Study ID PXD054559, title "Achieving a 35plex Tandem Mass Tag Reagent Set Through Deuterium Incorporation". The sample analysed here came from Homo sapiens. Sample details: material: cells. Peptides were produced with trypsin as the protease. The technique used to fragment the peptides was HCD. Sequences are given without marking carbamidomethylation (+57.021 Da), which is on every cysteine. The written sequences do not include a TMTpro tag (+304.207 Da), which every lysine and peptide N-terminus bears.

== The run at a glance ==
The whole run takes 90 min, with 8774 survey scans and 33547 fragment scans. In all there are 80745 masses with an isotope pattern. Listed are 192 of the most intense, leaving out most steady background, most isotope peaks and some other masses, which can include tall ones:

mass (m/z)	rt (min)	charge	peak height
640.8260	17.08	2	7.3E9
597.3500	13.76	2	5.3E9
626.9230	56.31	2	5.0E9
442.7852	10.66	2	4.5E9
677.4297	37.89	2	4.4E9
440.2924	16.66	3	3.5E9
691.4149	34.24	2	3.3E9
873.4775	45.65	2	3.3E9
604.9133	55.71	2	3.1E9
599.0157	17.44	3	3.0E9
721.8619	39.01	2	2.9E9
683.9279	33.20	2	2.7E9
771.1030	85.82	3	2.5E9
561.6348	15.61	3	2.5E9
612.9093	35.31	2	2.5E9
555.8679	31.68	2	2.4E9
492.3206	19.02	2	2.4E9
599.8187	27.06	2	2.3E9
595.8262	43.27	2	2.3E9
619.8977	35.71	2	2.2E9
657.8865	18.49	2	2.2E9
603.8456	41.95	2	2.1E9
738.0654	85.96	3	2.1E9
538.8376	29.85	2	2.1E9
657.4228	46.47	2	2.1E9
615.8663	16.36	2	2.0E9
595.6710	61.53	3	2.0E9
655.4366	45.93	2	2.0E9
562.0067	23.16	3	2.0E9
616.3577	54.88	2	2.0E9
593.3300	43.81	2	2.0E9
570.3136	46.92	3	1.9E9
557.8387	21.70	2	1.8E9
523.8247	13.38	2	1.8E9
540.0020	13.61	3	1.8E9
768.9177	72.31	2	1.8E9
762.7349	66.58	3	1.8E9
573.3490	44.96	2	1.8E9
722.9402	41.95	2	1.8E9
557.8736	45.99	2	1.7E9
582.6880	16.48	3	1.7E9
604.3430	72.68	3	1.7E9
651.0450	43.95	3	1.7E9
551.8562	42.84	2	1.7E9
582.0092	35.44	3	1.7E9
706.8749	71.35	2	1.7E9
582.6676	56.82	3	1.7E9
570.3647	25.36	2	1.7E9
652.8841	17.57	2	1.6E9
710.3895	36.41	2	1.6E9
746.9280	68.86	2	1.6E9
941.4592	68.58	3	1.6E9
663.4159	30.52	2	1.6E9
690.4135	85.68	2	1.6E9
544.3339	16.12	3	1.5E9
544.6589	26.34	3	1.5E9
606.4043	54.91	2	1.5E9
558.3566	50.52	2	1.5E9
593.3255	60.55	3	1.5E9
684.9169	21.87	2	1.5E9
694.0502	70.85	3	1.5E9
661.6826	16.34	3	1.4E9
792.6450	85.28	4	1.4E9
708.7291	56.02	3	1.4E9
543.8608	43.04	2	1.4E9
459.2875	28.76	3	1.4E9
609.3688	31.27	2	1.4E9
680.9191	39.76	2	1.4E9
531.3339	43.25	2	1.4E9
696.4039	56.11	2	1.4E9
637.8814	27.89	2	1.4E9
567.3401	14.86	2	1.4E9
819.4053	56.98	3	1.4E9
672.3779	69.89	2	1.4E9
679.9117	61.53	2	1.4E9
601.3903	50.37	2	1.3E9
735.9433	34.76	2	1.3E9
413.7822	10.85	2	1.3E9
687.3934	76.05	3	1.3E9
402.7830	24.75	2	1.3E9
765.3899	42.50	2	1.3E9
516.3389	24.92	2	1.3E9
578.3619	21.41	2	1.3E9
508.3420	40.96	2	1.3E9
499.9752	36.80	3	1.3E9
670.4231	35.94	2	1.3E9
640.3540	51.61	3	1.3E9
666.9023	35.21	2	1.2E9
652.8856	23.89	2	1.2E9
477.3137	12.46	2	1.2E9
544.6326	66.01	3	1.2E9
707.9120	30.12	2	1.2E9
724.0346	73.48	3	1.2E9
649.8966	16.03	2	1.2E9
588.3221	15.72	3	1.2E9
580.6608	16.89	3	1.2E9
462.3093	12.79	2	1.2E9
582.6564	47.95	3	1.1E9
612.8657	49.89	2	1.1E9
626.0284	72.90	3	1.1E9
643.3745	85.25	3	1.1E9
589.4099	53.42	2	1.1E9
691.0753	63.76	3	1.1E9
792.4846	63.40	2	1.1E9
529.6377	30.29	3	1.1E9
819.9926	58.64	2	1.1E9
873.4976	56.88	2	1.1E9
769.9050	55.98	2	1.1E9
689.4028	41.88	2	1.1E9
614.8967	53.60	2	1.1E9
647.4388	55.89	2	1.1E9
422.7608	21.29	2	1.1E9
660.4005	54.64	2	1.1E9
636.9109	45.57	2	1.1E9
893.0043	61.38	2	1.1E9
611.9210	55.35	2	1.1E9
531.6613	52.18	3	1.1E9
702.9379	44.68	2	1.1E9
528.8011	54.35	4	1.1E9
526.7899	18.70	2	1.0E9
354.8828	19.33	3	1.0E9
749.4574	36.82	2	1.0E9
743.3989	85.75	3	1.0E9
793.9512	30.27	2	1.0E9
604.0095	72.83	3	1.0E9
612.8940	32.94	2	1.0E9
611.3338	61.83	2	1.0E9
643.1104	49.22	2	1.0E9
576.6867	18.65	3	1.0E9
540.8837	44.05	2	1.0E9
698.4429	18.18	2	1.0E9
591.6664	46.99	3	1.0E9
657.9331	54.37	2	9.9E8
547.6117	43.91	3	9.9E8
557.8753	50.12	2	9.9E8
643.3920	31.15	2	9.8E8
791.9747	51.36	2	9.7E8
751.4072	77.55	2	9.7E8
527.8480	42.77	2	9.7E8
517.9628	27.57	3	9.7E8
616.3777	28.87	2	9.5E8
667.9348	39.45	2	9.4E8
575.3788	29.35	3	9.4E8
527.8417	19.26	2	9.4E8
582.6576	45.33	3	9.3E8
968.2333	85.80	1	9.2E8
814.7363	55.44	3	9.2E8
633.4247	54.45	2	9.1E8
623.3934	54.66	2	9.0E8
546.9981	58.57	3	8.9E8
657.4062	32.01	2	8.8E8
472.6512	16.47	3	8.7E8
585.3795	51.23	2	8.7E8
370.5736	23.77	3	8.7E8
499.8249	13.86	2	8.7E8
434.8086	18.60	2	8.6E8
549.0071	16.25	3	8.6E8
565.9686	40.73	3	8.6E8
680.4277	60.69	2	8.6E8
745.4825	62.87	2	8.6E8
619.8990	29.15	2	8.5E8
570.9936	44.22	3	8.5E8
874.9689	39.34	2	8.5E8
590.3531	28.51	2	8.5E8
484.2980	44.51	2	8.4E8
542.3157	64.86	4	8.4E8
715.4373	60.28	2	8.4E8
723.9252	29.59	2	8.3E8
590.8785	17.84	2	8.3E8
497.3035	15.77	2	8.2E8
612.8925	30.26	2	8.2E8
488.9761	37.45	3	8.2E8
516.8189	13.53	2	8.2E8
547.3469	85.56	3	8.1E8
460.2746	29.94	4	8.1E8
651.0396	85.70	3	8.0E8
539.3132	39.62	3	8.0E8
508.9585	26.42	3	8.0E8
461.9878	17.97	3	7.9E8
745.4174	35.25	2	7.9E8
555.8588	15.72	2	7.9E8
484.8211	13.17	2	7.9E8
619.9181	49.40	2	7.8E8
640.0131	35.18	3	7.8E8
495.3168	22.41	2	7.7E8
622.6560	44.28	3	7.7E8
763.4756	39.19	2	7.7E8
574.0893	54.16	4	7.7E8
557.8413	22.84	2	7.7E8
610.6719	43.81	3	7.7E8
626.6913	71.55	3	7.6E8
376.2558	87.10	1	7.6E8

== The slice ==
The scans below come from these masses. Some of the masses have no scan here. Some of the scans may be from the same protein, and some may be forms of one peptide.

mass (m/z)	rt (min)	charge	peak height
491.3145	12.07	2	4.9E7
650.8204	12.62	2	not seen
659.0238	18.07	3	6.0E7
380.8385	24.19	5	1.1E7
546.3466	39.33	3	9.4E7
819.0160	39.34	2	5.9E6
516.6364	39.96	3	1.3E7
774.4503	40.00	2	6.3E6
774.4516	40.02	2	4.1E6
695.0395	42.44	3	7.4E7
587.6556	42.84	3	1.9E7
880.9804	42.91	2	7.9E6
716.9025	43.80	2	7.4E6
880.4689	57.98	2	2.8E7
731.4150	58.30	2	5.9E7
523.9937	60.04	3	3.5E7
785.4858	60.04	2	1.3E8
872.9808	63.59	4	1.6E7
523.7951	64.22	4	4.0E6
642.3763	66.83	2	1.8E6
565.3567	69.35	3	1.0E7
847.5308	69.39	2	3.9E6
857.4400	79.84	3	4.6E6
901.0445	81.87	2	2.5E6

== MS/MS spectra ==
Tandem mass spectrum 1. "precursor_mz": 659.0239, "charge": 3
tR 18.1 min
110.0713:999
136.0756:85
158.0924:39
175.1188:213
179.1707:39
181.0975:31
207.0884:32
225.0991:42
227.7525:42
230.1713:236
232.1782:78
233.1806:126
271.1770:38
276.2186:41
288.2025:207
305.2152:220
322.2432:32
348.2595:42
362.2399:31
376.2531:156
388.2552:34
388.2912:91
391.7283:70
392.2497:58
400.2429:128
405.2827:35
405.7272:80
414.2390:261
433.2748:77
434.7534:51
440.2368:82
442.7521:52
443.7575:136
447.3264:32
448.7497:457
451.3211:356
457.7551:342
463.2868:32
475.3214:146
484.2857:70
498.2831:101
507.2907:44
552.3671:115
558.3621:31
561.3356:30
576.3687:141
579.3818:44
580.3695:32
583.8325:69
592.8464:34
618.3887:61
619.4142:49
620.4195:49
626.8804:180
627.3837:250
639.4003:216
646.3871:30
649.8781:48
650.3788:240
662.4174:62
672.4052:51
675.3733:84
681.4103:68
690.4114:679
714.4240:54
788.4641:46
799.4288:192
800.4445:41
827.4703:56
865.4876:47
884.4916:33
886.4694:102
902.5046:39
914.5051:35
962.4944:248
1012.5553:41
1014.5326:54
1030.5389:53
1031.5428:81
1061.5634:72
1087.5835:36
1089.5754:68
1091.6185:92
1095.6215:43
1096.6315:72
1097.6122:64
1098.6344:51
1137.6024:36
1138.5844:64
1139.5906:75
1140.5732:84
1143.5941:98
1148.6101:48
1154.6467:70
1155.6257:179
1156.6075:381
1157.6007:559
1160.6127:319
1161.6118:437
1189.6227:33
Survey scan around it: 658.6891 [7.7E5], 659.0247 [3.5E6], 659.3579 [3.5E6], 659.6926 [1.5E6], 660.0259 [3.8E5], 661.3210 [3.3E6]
Possible identities: {"AVTNHSVYCSTK": 0.99}
Protein: L-xylulose reductase (DCXR, Q7Z4W1)
Ions assigned:
110.0713 imm(H)
690.4114 b4
448.7497 b6-H2O^2
451.3211 y1
457.7551 b6^2
414.2390 b5^2
962.4944 y5
305.2152 tag ion
639.4003 y3
799.4288 y4
376.2531 b1
475.3214 b2
576.3687 b3
552.3671 y2
498.2831 b7-H2O^2
136.0756 imm(Y)
405.7272 b5-NH3^2
1061.5634 y6
662.4174 a4
827.4703 b5
672.4052 b4-H2O
507.2907 b7^2
225.0991 int. HS
348.2595 a1
914.5051 b6
207.0884 int. HS-H2O
447.3264 a2
558.3621 b3-H2O
Further peaks fit a co-eluting peptide: QGANINEIR [z=2] - y1 175.1188, y2 288.2025, b3 561.3356, b4 675.3733, b5 788.4641, y8 886.4694, b6 902.5046, b7 1031.5428

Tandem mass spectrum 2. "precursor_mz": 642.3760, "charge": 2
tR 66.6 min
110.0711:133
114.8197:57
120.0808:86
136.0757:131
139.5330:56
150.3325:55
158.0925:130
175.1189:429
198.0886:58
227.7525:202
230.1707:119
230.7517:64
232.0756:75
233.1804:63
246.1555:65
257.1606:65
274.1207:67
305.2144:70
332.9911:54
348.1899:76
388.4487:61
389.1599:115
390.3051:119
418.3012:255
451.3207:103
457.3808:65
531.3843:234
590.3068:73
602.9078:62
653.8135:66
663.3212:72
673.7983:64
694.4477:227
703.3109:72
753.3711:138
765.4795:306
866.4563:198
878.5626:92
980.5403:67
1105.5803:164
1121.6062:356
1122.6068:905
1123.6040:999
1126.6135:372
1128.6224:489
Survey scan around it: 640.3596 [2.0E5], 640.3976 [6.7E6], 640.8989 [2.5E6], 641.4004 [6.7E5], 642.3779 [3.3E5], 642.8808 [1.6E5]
Possible identities: {"LLYALCAR": 0.99}
Protein: Fanconi anemia core complex-associated protein 100 (FAAP100, Q0VG06)
Ions assigned:
175.1189 y1
765.4795 b4
418.3012 b1
531.3843 b2
694.4477 b3
866.4563 y7
753.3711 y6
136.0757 imm(Y)
158.0925 y1-NH3
390.3051 a1
389.1599 y3-NH3
878.5626 b5
348.1899 int. LYA
590.3068 y5
305.2144 tag ion
246.1555 y2

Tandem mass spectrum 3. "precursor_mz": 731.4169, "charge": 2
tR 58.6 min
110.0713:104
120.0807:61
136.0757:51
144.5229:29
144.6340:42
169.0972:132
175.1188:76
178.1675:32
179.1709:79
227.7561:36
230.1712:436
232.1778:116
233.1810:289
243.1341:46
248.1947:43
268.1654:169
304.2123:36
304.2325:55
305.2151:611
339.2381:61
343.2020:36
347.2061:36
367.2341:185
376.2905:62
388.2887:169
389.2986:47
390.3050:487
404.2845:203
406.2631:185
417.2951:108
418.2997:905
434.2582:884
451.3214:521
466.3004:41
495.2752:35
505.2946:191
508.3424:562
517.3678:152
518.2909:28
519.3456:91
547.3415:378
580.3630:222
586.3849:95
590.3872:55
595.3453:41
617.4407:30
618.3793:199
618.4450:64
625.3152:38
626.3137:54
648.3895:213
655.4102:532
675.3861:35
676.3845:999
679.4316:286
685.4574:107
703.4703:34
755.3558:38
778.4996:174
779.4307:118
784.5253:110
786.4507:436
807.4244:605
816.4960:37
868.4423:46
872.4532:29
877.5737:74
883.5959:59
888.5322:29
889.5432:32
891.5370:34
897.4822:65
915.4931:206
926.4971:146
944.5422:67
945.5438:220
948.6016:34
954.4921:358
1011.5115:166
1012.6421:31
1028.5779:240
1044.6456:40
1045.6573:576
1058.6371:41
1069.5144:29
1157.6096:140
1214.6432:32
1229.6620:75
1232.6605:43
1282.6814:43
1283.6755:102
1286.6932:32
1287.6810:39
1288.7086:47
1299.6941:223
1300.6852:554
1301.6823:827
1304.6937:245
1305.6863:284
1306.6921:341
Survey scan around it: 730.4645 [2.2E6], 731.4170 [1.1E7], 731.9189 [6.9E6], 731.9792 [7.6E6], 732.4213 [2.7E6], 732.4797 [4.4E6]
Possible identities: {"ELEMFGK": 0.99}
Protein: Inactive tyrosine-protein kinase 7 (PTK7, Q13308)
Ions assigned:
676.3845 b3
434.2582 b1
305.2151 tag ion
807.4244 b4
508.3424 y2
655.4102 y3
451.3214 y1
786.4507 y4
547.3415 b2
954.4921 b5
1028.5779 y6
648.3895 a3
915.4931 y5
406.2631 a1
1011.5115 b6
926.4971 a5
779.4307 a4
519.3456 a2
897.4822 y5-H2O
120.0807 imm(F)
Further peaks fit a co-eluting peptide: IPAVVVEK [z=2] - y2 580.3630, b3 586.3849, y3 679.4316, b4 685.4574, y4 778.4996, b5 784.5253, y5 877.5737, b6 883.5959, y6 948.6016, b7 1012.6421, y7 1045.6573

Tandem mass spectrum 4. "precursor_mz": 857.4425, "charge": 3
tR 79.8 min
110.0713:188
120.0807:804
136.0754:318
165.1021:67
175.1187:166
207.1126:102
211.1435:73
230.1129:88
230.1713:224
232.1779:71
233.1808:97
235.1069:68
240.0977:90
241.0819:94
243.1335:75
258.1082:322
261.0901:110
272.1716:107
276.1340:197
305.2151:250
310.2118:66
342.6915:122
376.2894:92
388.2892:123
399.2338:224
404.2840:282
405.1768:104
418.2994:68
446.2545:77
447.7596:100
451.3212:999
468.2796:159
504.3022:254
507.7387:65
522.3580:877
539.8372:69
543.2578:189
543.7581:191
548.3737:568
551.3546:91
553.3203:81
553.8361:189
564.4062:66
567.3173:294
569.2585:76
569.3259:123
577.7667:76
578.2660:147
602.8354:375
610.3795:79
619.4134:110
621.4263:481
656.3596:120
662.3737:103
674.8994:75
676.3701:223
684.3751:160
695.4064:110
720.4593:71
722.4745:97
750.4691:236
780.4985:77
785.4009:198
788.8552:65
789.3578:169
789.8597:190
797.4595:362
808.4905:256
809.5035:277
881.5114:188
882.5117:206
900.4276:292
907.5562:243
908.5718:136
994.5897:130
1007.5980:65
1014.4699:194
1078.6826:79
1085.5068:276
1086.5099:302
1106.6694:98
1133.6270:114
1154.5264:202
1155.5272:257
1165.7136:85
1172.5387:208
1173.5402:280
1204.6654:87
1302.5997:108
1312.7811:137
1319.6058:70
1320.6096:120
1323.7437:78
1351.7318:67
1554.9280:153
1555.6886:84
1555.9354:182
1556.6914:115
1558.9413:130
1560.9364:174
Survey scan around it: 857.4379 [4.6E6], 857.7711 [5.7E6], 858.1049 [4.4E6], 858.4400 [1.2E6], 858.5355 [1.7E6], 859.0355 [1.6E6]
Possible identities: {"YTSEDNASFQEIMEVAK": 0.90}
Protein: Splicing factor ESS-2 homolog (ESS2, Q96DF8)
Ions assigned:
451.3212 y1
522.3580 y2
120.0807 imm(F)
621.4263 y3
136.0754 imm(Y)
1086.5099 b7 M+1
900.4276 b5
1173.5402 b8 M+1
1085.5068 b7
1155.5272 b8-H2O M+1
305.2151 tag ion
750.4691 y4
1172.5387 b8
882.5117 y5 M+1
1154.5264 b8-H2O
785.4009 b4
1014.4699 b6
881.5114 y5
468.2796 b1
994.5897 y6
569.3259 b2
656.3596 b3
405.1768 int. FQE
553.3203 y7-H2O^2
1319.6058 b9

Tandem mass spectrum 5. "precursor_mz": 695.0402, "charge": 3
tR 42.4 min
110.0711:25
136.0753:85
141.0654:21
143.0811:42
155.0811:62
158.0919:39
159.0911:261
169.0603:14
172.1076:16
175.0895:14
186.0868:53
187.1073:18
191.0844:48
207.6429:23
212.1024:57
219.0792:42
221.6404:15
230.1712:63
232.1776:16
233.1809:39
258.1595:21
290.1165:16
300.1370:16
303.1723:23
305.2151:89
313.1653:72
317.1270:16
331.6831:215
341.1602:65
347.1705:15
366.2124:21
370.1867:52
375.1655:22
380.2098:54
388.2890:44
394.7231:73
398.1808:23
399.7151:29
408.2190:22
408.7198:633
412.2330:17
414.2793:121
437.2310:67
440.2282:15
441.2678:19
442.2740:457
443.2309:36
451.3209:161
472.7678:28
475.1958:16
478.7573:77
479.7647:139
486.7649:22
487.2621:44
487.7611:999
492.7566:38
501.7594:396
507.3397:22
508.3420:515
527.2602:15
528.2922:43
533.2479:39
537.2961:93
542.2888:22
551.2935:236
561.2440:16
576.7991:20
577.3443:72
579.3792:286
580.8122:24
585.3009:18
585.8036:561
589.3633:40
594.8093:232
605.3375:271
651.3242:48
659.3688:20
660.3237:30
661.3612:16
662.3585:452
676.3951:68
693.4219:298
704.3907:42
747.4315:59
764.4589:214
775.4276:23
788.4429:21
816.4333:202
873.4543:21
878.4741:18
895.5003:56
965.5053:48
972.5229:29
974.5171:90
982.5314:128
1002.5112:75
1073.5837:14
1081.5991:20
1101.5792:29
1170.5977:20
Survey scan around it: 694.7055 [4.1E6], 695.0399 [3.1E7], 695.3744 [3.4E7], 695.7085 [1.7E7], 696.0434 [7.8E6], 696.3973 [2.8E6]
Possible identities: {"HYGPGWVSMANAGK": 0.99}
Protein: Peptidyl-prolyl cis-trans isomerase B (PPIB, P23284)
Ions assigned:
408.7198 b5^2
585.8036 b8-H2O^2
508.3420 y2
442.2740 b1
662.3585 b3
501.7594 b6^2
693.4219 y4
579.3792 y3
605.3375 b2
159.0911 imm(W)
551.2935 b7^2
594.8093 b8^2
331.6831 b3^2
764.4589 y5
816.4333 b5
451.3209 y1
982.5314 y7
414.2793 a1
974.5171 a6
305.2151 tag ion
136.0753 imm(Y)
1002.5112 b6
577.3443 a2
676.3951 y4-NH3
341.1602 int. PGW
155.0811 int. GP
747.4315 y5-NH3
212.1024 int. GPG
895.5003 y6
380.2098 b4^2
186.0868 int. AN
965.5053 y7-NH3
651.3242 b9-H2O^2
191.0844 int. SM-CO
219.0792 int. SM
158.0919 int. AN-CO
492.7566 b6-H2O^2
660.3237 b9^2
399.7151 b5-H2O^2
1101.5792 b7
110.0711 imm(H)
398.1808 int. GPGW
303.1723 b2^2
375.1655 int. YGPG
542.2888 b7-H2O^2
788.4429 a5
1081.5991 y8
1170.5977 b8-H2O
878.4741 y6-NH3
187.1073 int. VS
317.1270 int. MAN
290.1165 int. SMA
527.2602 int. PGWVS
221.6404 b1^2
440.2282 int. PGWV
1073.5837 a7

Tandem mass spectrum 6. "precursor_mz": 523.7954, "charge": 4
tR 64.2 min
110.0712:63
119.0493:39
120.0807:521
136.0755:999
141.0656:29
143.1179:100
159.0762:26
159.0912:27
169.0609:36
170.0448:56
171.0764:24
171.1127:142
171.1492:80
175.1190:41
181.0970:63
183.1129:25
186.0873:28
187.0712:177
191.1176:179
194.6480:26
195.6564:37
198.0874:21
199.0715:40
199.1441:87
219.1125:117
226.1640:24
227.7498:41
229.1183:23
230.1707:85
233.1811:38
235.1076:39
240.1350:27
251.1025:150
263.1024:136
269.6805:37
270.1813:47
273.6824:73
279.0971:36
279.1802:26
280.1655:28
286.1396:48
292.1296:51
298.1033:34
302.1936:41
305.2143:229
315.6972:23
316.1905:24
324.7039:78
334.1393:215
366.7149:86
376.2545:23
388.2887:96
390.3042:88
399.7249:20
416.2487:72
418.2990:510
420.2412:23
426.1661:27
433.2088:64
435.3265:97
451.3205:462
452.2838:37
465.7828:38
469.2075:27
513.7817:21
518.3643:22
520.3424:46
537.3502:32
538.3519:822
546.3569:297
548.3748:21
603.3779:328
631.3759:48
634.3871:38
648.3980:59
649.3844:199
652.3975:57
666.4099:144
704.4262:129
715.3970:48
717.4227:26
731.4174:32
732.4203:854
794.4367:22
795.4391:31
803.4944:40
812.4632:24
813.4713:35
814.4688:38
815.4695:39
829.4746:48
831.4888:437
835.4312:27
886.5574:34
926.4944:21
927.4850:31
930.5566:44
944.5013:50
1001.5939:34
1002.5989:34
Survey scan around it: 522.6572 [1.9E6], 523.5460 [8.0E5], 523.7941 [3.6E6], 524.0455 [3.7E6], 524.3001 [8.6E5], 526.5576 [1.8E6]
Possible identities: {"LQGEVVAFDYQSK": 0.99}
Protein: Protein LSM12 (LSM12, Q3MHD2)
Ions assigned:
136.0755 imm(Y)
732.4203 b4
538.3519 y2
120.0807 imm(F)
418.2990 b1
451.3205 y1
831.4888 b5
603.3779 b3
546.3569 b2
305.2143 tag ion
334.1393 int. AFD
649.3844 y3-NH3
191.1176 int. AF-CO
187.0712 int. GE
251.1025 int. DY-CO
666.4099 y3
171.1127 int. VA
263.1024 int. FD
704.4262 a4
219.1125 int. AF
143.1179 int. VA-CO
390.3042 a1
199.1441 int. VV
171.1492 int. VV-CO
324.7039 y3-H2O^2
433.2088 int. VAFD
648.3980 y3-H2O
292.1296 int. YQ
944.5013 y5
286.1396 int. GEV
829.4746 y4
715.3970 b4-NH3
270.1813 int. VVA
520.3424 y2-H2O
930.5566 b6
803.4944 a5
815.4695 b5-NH3 M+1
235.1076 int. FD-CO
814.4688 b5-NH3
269.6805 y2^2
279.0971 int. DY
169.0609 int. GE-H2O
813.4713 b5-H2O
1002.5989 b7 M+1
1001.5939 b7
186.0873 int. QG
426.1661 int. FDY
159.0762 int. GE-CO
226.1640 y1^2
229.1183 int. EV
518.3643 a2
926.4944 y5-H2O

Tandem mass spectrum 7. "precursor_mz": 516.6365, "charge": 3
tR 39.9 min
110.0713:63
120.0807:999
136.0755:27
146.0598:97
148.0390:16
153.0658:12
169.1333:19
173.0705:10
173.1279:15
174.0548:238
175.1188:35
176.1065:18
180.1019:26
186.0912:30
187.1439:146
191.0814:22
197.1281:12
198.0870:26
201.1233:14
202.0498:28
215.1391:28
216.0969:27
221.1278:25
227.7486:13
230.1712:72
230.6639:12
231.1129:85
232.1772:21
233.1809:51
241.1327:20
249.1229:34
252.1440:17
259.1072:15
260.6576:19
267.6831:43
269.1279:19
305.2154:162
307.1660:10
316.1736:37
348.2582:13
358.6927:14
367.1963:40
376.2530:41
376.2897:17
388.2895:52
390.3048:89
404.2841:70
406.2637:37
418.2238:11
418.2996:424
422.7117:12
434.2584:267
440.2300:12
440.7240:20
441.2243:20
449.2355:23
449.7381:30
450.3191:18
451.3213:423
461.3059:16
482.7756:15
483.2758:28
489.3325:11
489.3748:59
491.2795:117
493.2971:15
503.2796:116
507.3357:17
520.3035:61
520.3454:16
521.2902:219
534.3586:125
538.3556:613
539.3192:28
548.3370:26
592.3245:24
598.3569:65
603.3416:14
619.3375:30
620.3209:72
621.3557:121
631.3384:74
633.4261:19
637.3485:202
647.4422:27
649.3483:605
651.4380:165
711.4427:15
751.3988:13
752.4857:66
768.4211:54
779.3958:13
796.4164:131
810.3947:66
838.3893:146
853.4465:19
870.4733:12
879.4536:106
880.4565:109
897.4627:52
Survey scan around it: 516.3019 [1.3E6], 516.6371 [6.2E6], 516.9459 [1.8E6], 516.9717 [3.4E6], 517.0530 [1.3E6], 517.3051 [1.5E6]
Possible identities: {"ESQFTLSK": 0.99}
Protein: General transcription factor IIH subunit 3 (GTF2H3, Q13889)
Ions assigned:
120.0807 imm(F)
538.3556 y2
649.3483 b3
451.3213 y1
434.2584 b1
521.2902 b2
651.4380 y3
305.2154 tag ion
187.1439 int. TL-CO
796.4164 b4
621.3557 a3
503.2796 b2-H2O
880.4565 b5-H2O M+1
879.4536 b5-H2O
231.1129 int. FT-H2O
631.3384 b3-H2O
752.4857 y4
768.4211 a4
897.4627 b5
406.2637 a1
249.1229 int. FT
215.1391 int. TL
216.0969 int. SQ
198.0870 int. SQ-H2O
221.1278 int. FT-CO
633.4261 y3-H2O
520.3454 y2-H2O
173.1279 int. LS-CO
493.2971 a2
201.1233 int. LS
779.3958 b4-NH3
197.1281 int. TL-H2O

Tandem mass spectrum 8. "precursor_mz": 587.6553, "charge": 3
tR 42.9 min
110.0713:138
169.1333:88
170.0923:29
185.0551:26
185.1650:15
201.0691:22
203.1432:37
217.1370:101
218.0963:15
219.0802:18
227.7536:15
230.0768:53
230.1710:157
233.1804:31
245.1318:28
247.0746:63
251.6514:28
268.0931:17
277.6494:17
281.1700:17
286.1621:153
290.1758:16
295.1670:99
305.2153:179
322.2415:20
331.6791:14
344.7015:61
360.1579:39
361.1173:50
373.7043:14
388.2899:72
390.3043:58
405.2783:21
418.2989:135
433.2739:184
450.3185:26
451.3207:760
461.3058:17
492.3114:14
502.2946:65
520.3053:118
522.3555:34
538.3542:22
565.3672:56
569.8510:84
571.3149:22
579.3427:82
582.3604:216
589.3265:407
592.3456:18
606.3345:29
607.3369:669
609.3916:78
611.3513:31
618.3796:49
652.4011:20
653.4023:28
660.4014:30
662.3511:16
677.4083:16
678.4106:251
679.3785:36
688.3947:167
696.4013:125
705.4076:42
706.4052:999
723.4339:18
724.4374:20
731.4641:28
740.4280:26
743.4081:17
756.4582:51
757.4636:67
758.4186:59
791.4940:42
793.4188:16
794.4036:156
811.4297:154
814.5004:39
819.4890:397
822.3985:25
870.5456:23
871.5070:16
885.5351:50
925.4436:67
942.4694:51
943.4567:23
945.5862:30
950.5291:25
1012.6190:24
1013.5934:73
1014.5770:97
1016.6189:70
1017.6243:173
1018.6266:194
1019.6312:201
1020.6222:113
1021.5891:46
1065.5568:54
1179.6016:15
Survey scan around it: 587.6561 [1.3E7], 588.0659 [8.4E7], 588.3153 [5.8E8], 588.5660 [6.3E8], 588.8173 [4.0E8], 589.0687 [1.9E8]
Possible identities: {"QSSVLMDNMK": 0.99}
Protein: Centromere protein H (CENPH, Q9H3R5)
Ions assigned:
706.4052 b4
451.3207 y1
607.3369 b3
589.3265 b3-H2O
819.4890 b5
678.4106 a4
582.3604 y2
433.2739 b1
305.2153 tag ion
688.3947 b4-H2O
794.4036 y4-NH3
811.4297 y4
696.4013 y3
520.3053 b2
217.1370 int. LM-CO
579.3427 a3
925.4436 y5-NH3
502.2946 b2-H2O
247.0746 int. MD
1065.5568 b7
230.0768 int. DN
942.4694 y5
361.1173 int. MDN
791.4940 a5
360.1579 int. LMD
679.3785 y3-NH3
245.1318 int. LM
950.5291 b6
405.2783 a1
219.0802 int. MD-CO
793.4188 y4-H2O
1179.6016 b8
492.3114 a2

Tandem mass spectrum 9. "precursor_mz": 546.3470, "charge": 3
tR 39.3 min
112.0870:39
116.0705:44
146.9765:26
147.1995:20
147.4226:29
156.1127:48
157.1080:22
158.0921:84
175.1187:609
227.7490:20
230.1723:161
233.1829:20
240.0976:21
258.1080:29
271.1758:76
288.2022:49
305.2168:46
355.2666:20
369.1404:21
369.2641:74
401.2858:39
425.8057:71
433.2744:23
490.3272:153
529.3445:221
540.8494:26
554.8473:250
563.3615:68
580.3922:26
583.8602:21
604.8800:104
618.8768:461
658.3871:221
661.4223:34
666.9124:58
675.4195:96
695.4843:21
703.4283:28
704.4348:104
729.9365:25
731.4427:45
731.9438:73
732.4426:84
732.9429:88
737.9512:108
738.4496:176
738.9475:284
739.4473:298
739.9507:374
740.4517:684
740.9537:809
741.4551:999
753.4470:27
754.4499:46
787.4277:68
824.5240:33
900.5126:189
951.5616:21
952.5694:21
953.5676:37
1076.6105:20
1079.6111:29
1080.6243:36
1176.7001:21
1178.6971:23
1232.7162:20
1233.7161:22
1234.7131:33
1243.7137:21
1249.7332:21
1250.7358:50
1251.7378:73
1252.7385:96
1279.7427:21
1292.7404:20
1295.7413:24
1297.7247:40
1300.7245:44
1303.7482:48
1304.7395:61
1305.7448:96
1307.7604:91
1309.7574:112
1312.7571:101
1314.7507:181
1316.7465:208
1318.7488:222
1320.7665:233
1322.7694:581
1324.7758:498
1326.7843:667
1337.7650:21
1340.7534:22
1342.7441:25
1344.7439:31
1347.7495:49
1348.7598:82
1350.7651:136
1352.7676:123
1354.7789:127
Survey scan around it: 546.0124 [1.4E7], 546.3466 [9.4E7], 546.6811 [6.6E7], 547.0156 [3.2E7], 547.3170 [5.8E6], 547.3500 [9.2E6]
Possible identities: {"KLEEQILR": 0.99}
Protein: PAXIP1-associated glutamate-rich protein 1 (PAGR1, Q9BTK6)
Ions assigned:
175.1187 y1
618.8768 b5^2
554.8473 b4^2
658.3871 y5
529.3445 y4
900.5126 y7
490.3272 b3^2
675.4195 b6^2
158.0921 y1-NH3
271.1758 y2-NH3
369.2641 b1^2
425.8057 b2^2
787.4277 y6
666.9124 b6-NH3^2
288.2022 y2
305.2168 tag ion
112.0870 imm(R-NH3)
401.2858 y3
157.1080 y1-H2O

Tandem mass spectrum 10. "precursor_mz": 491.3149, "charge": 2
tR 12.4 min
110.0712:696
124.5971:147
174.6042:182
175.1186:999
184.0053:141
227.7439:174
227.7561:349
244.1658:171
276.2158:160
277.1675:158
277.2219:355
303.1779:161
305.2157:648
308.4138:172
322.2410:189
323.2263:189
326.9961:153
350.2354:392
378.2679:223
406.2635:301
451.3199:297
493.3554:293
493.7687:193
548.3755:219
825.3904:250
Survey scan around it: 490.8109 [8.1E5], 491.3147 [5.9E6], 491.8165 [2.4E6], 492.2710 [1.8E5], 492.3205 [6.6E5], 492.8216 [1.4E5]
Possible identities: not identified

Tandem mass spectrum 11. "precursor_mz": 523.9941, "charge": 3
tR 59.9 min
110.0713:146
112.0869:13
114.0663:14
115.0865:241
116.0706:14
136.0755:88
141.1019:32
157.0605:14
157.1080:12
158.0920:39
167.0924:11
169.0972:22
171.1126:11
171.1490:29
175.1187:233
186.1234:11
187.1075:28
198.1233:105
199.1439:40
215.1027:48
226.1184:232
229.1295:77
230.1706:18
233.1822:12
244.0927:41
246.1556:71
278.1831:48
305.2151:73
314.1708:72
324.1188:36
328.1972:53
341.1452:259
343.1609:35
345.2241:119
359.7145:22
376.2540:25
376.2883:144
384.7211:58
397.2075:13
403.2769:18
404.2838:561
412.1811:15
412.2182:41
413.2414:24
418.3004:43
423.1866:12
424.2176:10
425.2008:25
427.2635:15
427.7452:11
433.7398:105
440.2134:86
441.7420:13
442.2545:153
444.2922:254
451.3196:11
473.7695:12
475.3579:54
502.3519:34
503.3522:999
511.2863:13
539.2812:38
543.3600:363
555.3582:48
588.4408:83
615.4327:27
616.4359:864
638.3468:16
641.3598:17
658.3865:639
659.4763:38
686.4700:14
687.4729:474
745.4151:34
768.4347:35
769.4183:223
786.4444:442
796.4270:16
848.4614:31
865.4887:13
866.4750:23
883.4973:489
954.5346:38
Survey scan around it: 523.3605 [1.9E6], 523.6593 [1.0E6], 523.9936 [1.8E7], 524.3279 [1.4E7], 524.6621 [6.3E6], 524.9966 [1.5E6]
Possible identities: {"VVLAPQDVVVAR": 0.99}
Protein: Inactive tyrosine-protein kinase 7 (PTK7, Q13308)
Ions assigned:
503.3522 b2
616.4359 b3
658.3865 y6
404.2838 b1
883.4973 y8
687.4729 b4
786.4444 y7
543.3600 y5
341.1452 int. PQD
444.2922 y4
175.1187 y1
226.1184 int. PQ
769.4183 y7-NH3
442.2545 y8^2
376.2883 a1
345.2241 y3
198.1233 int. PQ-CO
433.7398 y8-NH3^2
440.2134 int. PQDV
588.4408 a3
229.1295 y2-NH3
305.2151 tag ion
314.1708 int. DVV
246.1556 y2
384.7211 y7-H2O^2
475.3579 a2
328.1972 y3-NH3
215.1027 int. DV
244.0927 int. QD
199.1439 int. VV
158.0920 y1-NH3
954.5346 y9
659.4763 a4
539.2812 int. PQDVV
768.4347 y7-H2O
343.1609 int. QDV
141.1019 int. AP-CO
171.1490 int. VV-CO
187.1075 int. DV-CO
413.2414 int. DVVV
866.4750 y8-NH3
169.0972 int. AP
641.3598 y6-NH3
638.3468 int. PQDVVV
427.2635 y4-NH3
412.1811 int. APQD
112.0869 imm(R-NH3)
865.4887 y8-H2O
157.1080 y1-H2O
171.1126 int. VA

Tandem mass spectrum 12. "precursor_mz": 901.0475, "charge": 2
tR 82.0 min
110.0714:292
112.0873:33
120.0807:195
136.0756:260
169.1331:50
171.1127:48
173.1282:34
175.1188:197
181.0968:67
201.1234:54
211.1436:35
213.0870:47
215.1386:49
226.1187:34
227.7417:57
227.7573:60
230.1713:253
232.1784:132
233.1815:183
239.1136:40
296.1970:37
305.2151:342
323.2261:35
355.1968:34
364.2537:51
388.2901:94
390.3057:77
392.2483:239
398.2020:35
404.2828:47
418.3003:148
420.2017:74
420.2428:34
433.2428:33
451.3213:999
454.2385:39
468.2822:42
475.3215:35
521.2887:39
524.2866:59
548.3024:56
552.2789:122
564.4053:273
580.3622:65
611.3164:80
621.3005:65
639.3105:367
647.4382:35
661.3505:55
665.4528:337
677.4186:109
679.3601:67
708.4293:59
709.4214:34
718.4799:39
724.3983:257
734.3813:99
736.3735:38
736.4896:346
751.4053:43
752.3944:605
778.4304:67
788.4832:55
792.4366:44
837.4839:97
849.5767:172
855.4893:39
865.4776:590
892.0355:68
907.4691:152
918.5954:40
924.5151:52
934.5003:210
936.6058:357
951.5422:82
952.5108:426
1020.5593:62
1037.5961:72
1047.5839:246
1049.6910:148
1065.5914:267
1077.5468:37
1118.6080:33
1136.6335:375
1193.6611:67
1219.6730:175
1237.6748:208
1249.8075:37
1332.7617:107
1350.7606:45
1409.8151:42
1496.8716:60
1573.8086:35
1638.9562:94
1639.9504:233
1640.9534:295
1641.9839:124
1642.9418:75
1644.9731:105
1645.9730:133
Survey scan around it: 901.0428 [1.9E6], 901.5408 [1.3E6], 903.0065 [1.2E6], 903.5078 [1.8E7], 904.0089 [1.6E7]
Possible identities: {"SCSLLSLATIK": 0.90}
Protein: E3 ubiquitin-protein ligase LRSAM1 (LRSAM1, Q6UWE0)
Ions assigned:
451.3213 y1
752.3944 b4
865.4776 b5
952.5108 b6
1136.6335 b8
639.3105 b3
936.6058 y6
736.4896 y4
305.2151 tag ion
665.4528 y3
564.4053 y2
1065.5914 b7
724.3983 a4
1047.5839 b7-H2O
392.2483 b1
934.5003 b6-H2O
1237.6748 b9
1219.6730 b9-H2O
849.5767 y5
1049.6910 y7
552.2789 b2
1332.7617 b10-H2O
734.3813 b4-H2O
837.4839 a5
611.3164 a3
1037.5961 a7
892.0355 precursor-H2O^2
621.3005 b3-H2O
524.2866 a2
201.1234 int. SL
924.5151 a6
364.2537 a1
215.1386 int. TI
1350.7606 b10
918.5954 y6-H2O
718.4799 y4-H2O
1249.8075 y9
647.4382 y3-H2O
173.1282 int. SL-CO

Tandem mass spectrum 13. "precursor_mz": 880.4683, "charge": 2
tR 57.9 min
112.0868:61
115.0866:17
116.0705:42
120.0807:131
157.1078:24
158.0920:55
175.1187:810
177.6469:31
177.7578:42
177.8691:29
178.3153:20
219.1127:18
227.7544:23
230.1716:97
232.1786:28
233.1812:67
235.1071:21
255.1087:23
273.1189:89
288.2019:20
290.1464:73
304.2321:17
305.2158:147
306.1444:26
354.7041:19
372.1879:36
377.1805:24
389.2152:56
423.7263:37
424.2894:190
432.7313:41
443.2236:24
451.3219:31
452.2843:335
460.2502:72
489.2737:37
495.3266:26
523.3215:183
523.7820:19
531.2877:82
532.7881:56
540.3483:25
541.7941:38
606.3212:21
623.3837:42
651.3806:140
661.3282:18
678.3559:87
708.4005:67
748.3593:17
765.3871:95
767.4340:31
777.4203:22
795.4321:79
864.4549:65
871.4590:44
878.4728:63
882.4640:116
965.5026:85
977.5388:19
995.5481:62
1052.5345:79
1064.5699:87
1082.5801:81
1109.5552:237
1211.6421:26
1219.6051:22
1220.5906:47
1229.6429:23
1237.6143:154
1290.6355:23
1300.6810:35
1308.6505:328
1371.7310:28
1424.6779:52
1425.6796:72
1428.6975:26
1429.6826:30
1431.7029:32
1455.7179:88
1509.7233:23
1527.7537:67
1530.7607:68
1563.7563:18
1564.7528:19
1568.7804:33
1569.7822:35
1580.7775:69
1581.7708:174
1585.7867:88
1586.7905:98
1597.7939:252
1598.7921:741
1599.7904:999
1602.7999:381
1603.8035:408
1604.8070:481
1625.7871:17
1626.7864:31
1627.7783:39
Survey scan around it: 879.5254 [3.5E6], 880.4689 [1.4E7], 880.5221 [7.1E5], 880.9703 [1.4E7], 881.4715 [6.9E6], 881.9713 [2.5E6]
Possible identities: {"FAQGSSLSFAAVDR": 0.99}
Protein: Inactive tyrosine-protein kinase 7 (PTK7, Q13308)
Ions assigned:
175.1187 y1
452.2843 b1
1308.6505 y13
1109.5552 y11
424.2894 a1
523.3215 b2
1237.6143 y12
305.2158 tag ion
651.3806 b3
120.0807 imm(F)
882.4640 b6
765.3871 y7
273.1189 y2-NH3
1064.5699 b8-H2O
678.3559 y6
965.5026 y9
531.2877 y5
1082.5801 b8
1052.5345 y10
795.4321 b5
290.1464 y2
460.2502 y4
708.4005 b4
864.4549 b6-H2O
878.4728 y8
995.5481 b7
112.0868 imm(R-NH3)
389.2152 y3
158.0920 y1-NH3
1220.5906 y12-NH3
871.4590 precursor-H2O^2
623.3837 a3
372.1879 y3-NH3
1569.7822 b13-NH3 M+1
1300.6810 b10
1568.7804 b13-NH3
767.4340 a5
1371.7310 b11
306.1444 int. SFA
1211.6421 b9-H2O
495.3266 a2
157.1078 y1-H2O
377.1805 int. SFAA
443.2236 y4-NH3
1229.6429 b9
1290.6355 y13-H2O
1219.6051 y12-H2O
777.4203 b5-H2O
235.1071 int. SF
977.5388 b7-H2O
661.3282 y6-NH3
219.1127 int. FA
748.3593 y7-NH3

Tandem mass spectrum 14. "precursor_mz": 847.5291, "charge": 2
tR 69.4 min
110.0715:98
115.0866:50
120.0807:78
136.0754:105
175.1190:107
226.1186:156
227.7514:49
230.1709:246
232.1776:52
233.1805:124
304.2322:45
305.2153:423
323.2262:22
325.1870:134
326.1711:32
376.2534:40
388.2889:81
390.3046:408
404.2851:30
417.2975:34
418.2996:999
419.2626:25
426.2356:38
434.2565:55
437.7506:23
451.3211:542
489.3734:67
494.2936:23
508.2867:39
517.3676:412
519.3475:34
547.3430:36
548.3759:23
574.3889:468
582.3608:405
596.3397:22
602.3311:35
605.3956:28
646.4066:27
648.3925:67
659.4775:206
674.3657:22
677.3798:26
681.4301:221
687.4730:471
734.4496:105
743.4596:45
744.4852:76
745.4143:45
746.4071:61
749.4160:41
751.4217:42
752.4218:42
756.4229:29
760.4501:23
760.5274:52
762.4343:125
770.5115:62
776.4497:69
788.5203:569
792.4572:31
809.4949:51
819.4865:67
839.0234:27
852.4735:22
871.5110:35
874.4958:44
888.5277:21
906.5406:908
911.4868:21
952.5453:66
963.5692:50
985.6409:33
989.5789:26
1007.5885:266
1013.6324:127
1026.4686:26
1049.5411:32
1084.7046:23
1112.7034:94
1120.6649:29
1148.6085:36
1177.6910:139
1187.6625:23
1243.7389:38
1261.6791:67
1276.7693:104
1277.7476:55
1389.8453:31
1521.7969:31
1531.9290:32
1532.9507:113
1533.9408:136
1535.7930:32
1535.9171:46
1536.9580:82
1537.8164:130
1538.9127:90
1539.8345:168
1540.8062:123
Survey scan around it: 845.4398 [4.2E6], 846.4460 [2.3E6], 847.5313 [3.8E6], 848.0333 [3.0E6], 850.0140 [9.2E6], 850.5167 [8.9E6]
Possible identities: {"LVGITPQVMK": 0.99}
Protein: Vacuolar protein sorting-associated protein 8 homolog (VPS8, Q8N3P4)
Ions assigned:
418.2996 b1
906.5406 y5
788.5203 b5
451.3211 y1
687.4730 b4
574.3889 b3
305.2153 tag ion
517.3676 b2
390.3046 a1
582.3608 y2
1007.5885 y6
681.4301 y3
659.4775 a4
226.1186 int. PQ
1177.6910 y8
325.1870 int. PQV
1013.6324 b7
1276.7693 y9
1112.7034 b8
489.3734 a2
770.5115 b5-H2O
760.5274 a5
809.4949 y4
426.2356 int. TPQV
1243.7389 b9
985.6409 a7
792.4572 y4-NH3
1120.6649 y7
839.0234 precursor-NH3^2
989.5789 y6-H2O
1084.7046 a8

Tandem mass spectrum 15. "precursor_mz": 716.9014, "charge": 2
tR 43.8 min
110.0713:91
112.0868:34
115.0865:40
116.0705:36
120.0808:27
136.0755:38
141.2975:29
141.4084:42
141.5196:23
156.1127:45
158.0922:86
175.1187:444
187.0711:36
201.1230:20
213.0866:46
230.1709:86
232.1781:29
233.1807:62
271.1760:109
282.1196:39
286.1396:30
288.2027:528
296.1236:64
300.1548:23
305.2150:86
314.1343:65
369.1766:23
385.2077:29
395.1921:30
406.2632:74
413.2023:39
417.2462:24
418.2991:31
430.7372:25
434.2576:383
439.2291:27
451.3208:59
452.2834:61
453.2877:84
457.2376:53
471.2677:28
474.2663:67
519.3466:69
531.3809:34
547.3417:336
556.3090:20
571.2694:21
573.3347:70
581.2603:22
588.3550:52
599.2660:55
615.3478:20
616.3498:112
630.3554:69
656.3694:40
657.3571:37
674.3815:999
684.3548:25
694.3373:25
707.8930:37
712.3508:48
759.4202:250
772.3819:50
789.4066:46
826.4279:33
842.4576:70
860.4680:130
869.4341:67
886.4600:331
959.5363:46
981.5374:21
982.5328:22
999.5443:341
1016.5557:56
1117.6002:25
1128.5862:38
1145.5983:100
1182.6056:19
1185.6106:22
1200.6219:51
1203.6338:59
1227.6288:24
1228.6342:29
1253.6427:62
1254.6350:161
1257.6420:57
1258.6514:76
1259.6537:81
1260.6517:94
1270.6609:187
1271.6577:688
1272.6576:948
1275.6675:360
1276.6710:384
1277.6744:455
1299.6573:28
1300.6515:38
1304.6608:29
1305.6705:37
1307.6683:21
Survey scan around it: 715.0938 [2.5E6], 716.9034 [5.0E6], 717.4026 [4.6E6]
Possible identities: {"ELPDTVGELR": 0.99}
Protein: E3 ubiquitin-protein ligase LRSAM1 (LRSAM1, Q6UWE0)
Ions assigned:
674.3815 y6
288.2027 y2
175.1187 y1
434.2576 b1
999.5443 y9
547.3417 b2
886.4600 y8
759.4202 b4
860.4680 b5
271.1760 y2-NH3
1145.5983 b8
305.2150 tag ion
158.0922 y1-NH3
406.2632 a1
573.3347 y5
842.4576 b5-H2O
519.3466 a2
474.2663 y4
869.4341 y8-NH3
314.1343 int. PDT
296.1236 int. PDT-H2O
1016.5557 b7
599.2660 int. PDTVGE
457.2376 y4-NH3
772.3819 y7-NH3
789.4066 y7
959.5363 b6
213.0866 int. PD
656.3694 y6-H2O
413.2023 int. PDTV
657.3571 y6-NH3
707.8930 precursor-H2O^2
187.0711 int. GE
112.0868 imm(R-NH3)
286.1396 int. VGE
1117.6002 a8
417.2462 y3
300.1548 int. GEL
982.5328 y9-H2O M+1
981.5374 y9-H2O
201.1230 int. TV
556.3090 y5-NH3

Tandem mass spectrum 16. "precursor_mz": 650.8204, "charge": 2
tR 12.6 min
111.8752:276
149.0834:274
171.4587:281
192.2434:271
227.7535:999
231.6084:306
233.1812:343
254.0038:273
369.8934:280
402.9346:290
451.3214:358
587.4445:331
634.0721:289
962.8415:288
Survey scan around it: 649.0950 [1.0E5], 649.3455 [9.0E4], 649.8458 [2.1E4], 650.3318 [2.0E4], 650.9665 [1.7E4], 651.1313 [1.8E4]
Possible identities: none found

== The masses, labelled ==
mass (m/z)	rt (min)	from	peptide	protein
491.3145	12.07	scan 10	unassigned	-
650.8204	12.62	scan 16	unassigned	-
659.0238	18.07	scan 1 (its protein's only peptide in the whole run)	AVTNHSVYCSTK	DCXR (rests on one peptide)
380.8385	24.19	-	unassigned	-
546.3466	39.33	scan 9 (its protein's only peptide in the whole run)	KLEEQILR	PAGR1 (rests on one peptide)
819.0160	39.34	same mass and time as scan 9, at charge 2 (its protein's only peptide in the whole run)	KLEEQILR	PAGR1 (rests on one peptide)
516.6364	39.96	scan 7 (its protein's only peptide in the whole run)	ESQFTLSK	GTF2H3 (rests on one peptide)
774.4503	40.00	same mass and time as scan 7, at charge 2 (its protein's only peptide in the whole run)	ESQFTLSK	GTF2H3 (rests on one peptide)
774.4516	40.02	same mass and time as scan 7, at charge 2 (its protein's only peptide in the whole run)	ESQFTLSK	GTF2H3 (rests on one peptide)
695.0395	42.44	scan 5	HYGPGWVSMANAGK	PPIB
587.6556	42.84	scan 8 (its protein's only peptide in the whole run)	QSSVLMDNMK	CENPH (rests on one peptide)
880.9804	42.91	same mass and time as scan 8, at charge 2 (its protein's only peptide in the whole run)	QSSVLMDNMK	CENPH (rests on one peptide)
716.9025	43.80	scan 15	ELPDTVGELR	LRSAM1
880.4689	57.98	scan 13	FAQGSSLSFAAVDR	PTK7
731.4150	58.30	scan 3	ELEMFGK	PTK7
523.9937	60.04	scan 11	VVLAPQDVVVAR	PTK7
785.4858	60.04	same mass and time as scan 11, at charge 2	VVLAPQDVVVAR	PTK7
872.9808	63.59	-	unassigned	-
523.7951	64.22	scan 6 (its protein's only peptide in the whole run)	LQGEVVAFDYQSK	LSM12 (rests on one peptide)
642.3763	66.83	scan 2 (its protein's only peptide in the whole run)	LLYALCAR	FAAP100 (rests on one peptide)
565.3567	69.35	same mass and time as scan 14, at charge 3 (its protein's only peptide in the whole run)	LVGITPQVMK	VPS8 (rests on one peptide)
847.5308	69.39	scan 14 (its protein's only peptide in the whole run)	LVGITPQVMK	VPS8 (rests on one peptide)
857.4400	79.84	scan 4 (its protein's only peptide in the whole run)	YTSEDNASFQEIMEVAK	ESS2 (rests on one peptide)
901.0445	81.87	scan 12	SCSLLSLATIK	LRSAM1

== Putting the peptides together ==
- Scans 3, 11 and 13: 3 peptides of Inactive tyrosine-protein kinase 7 (PTK7, Q13308). These scans cover residues 79-92, 227-238 and 846-852 of its 1070 residues.
- Scans 12 and 15: 2 peptides of E3 ubiquitin-protein ligase LRSAM1 (LRSAM1, Q6UWE0). These scans cover residues 74-84 and 141-150 of its 723 residues.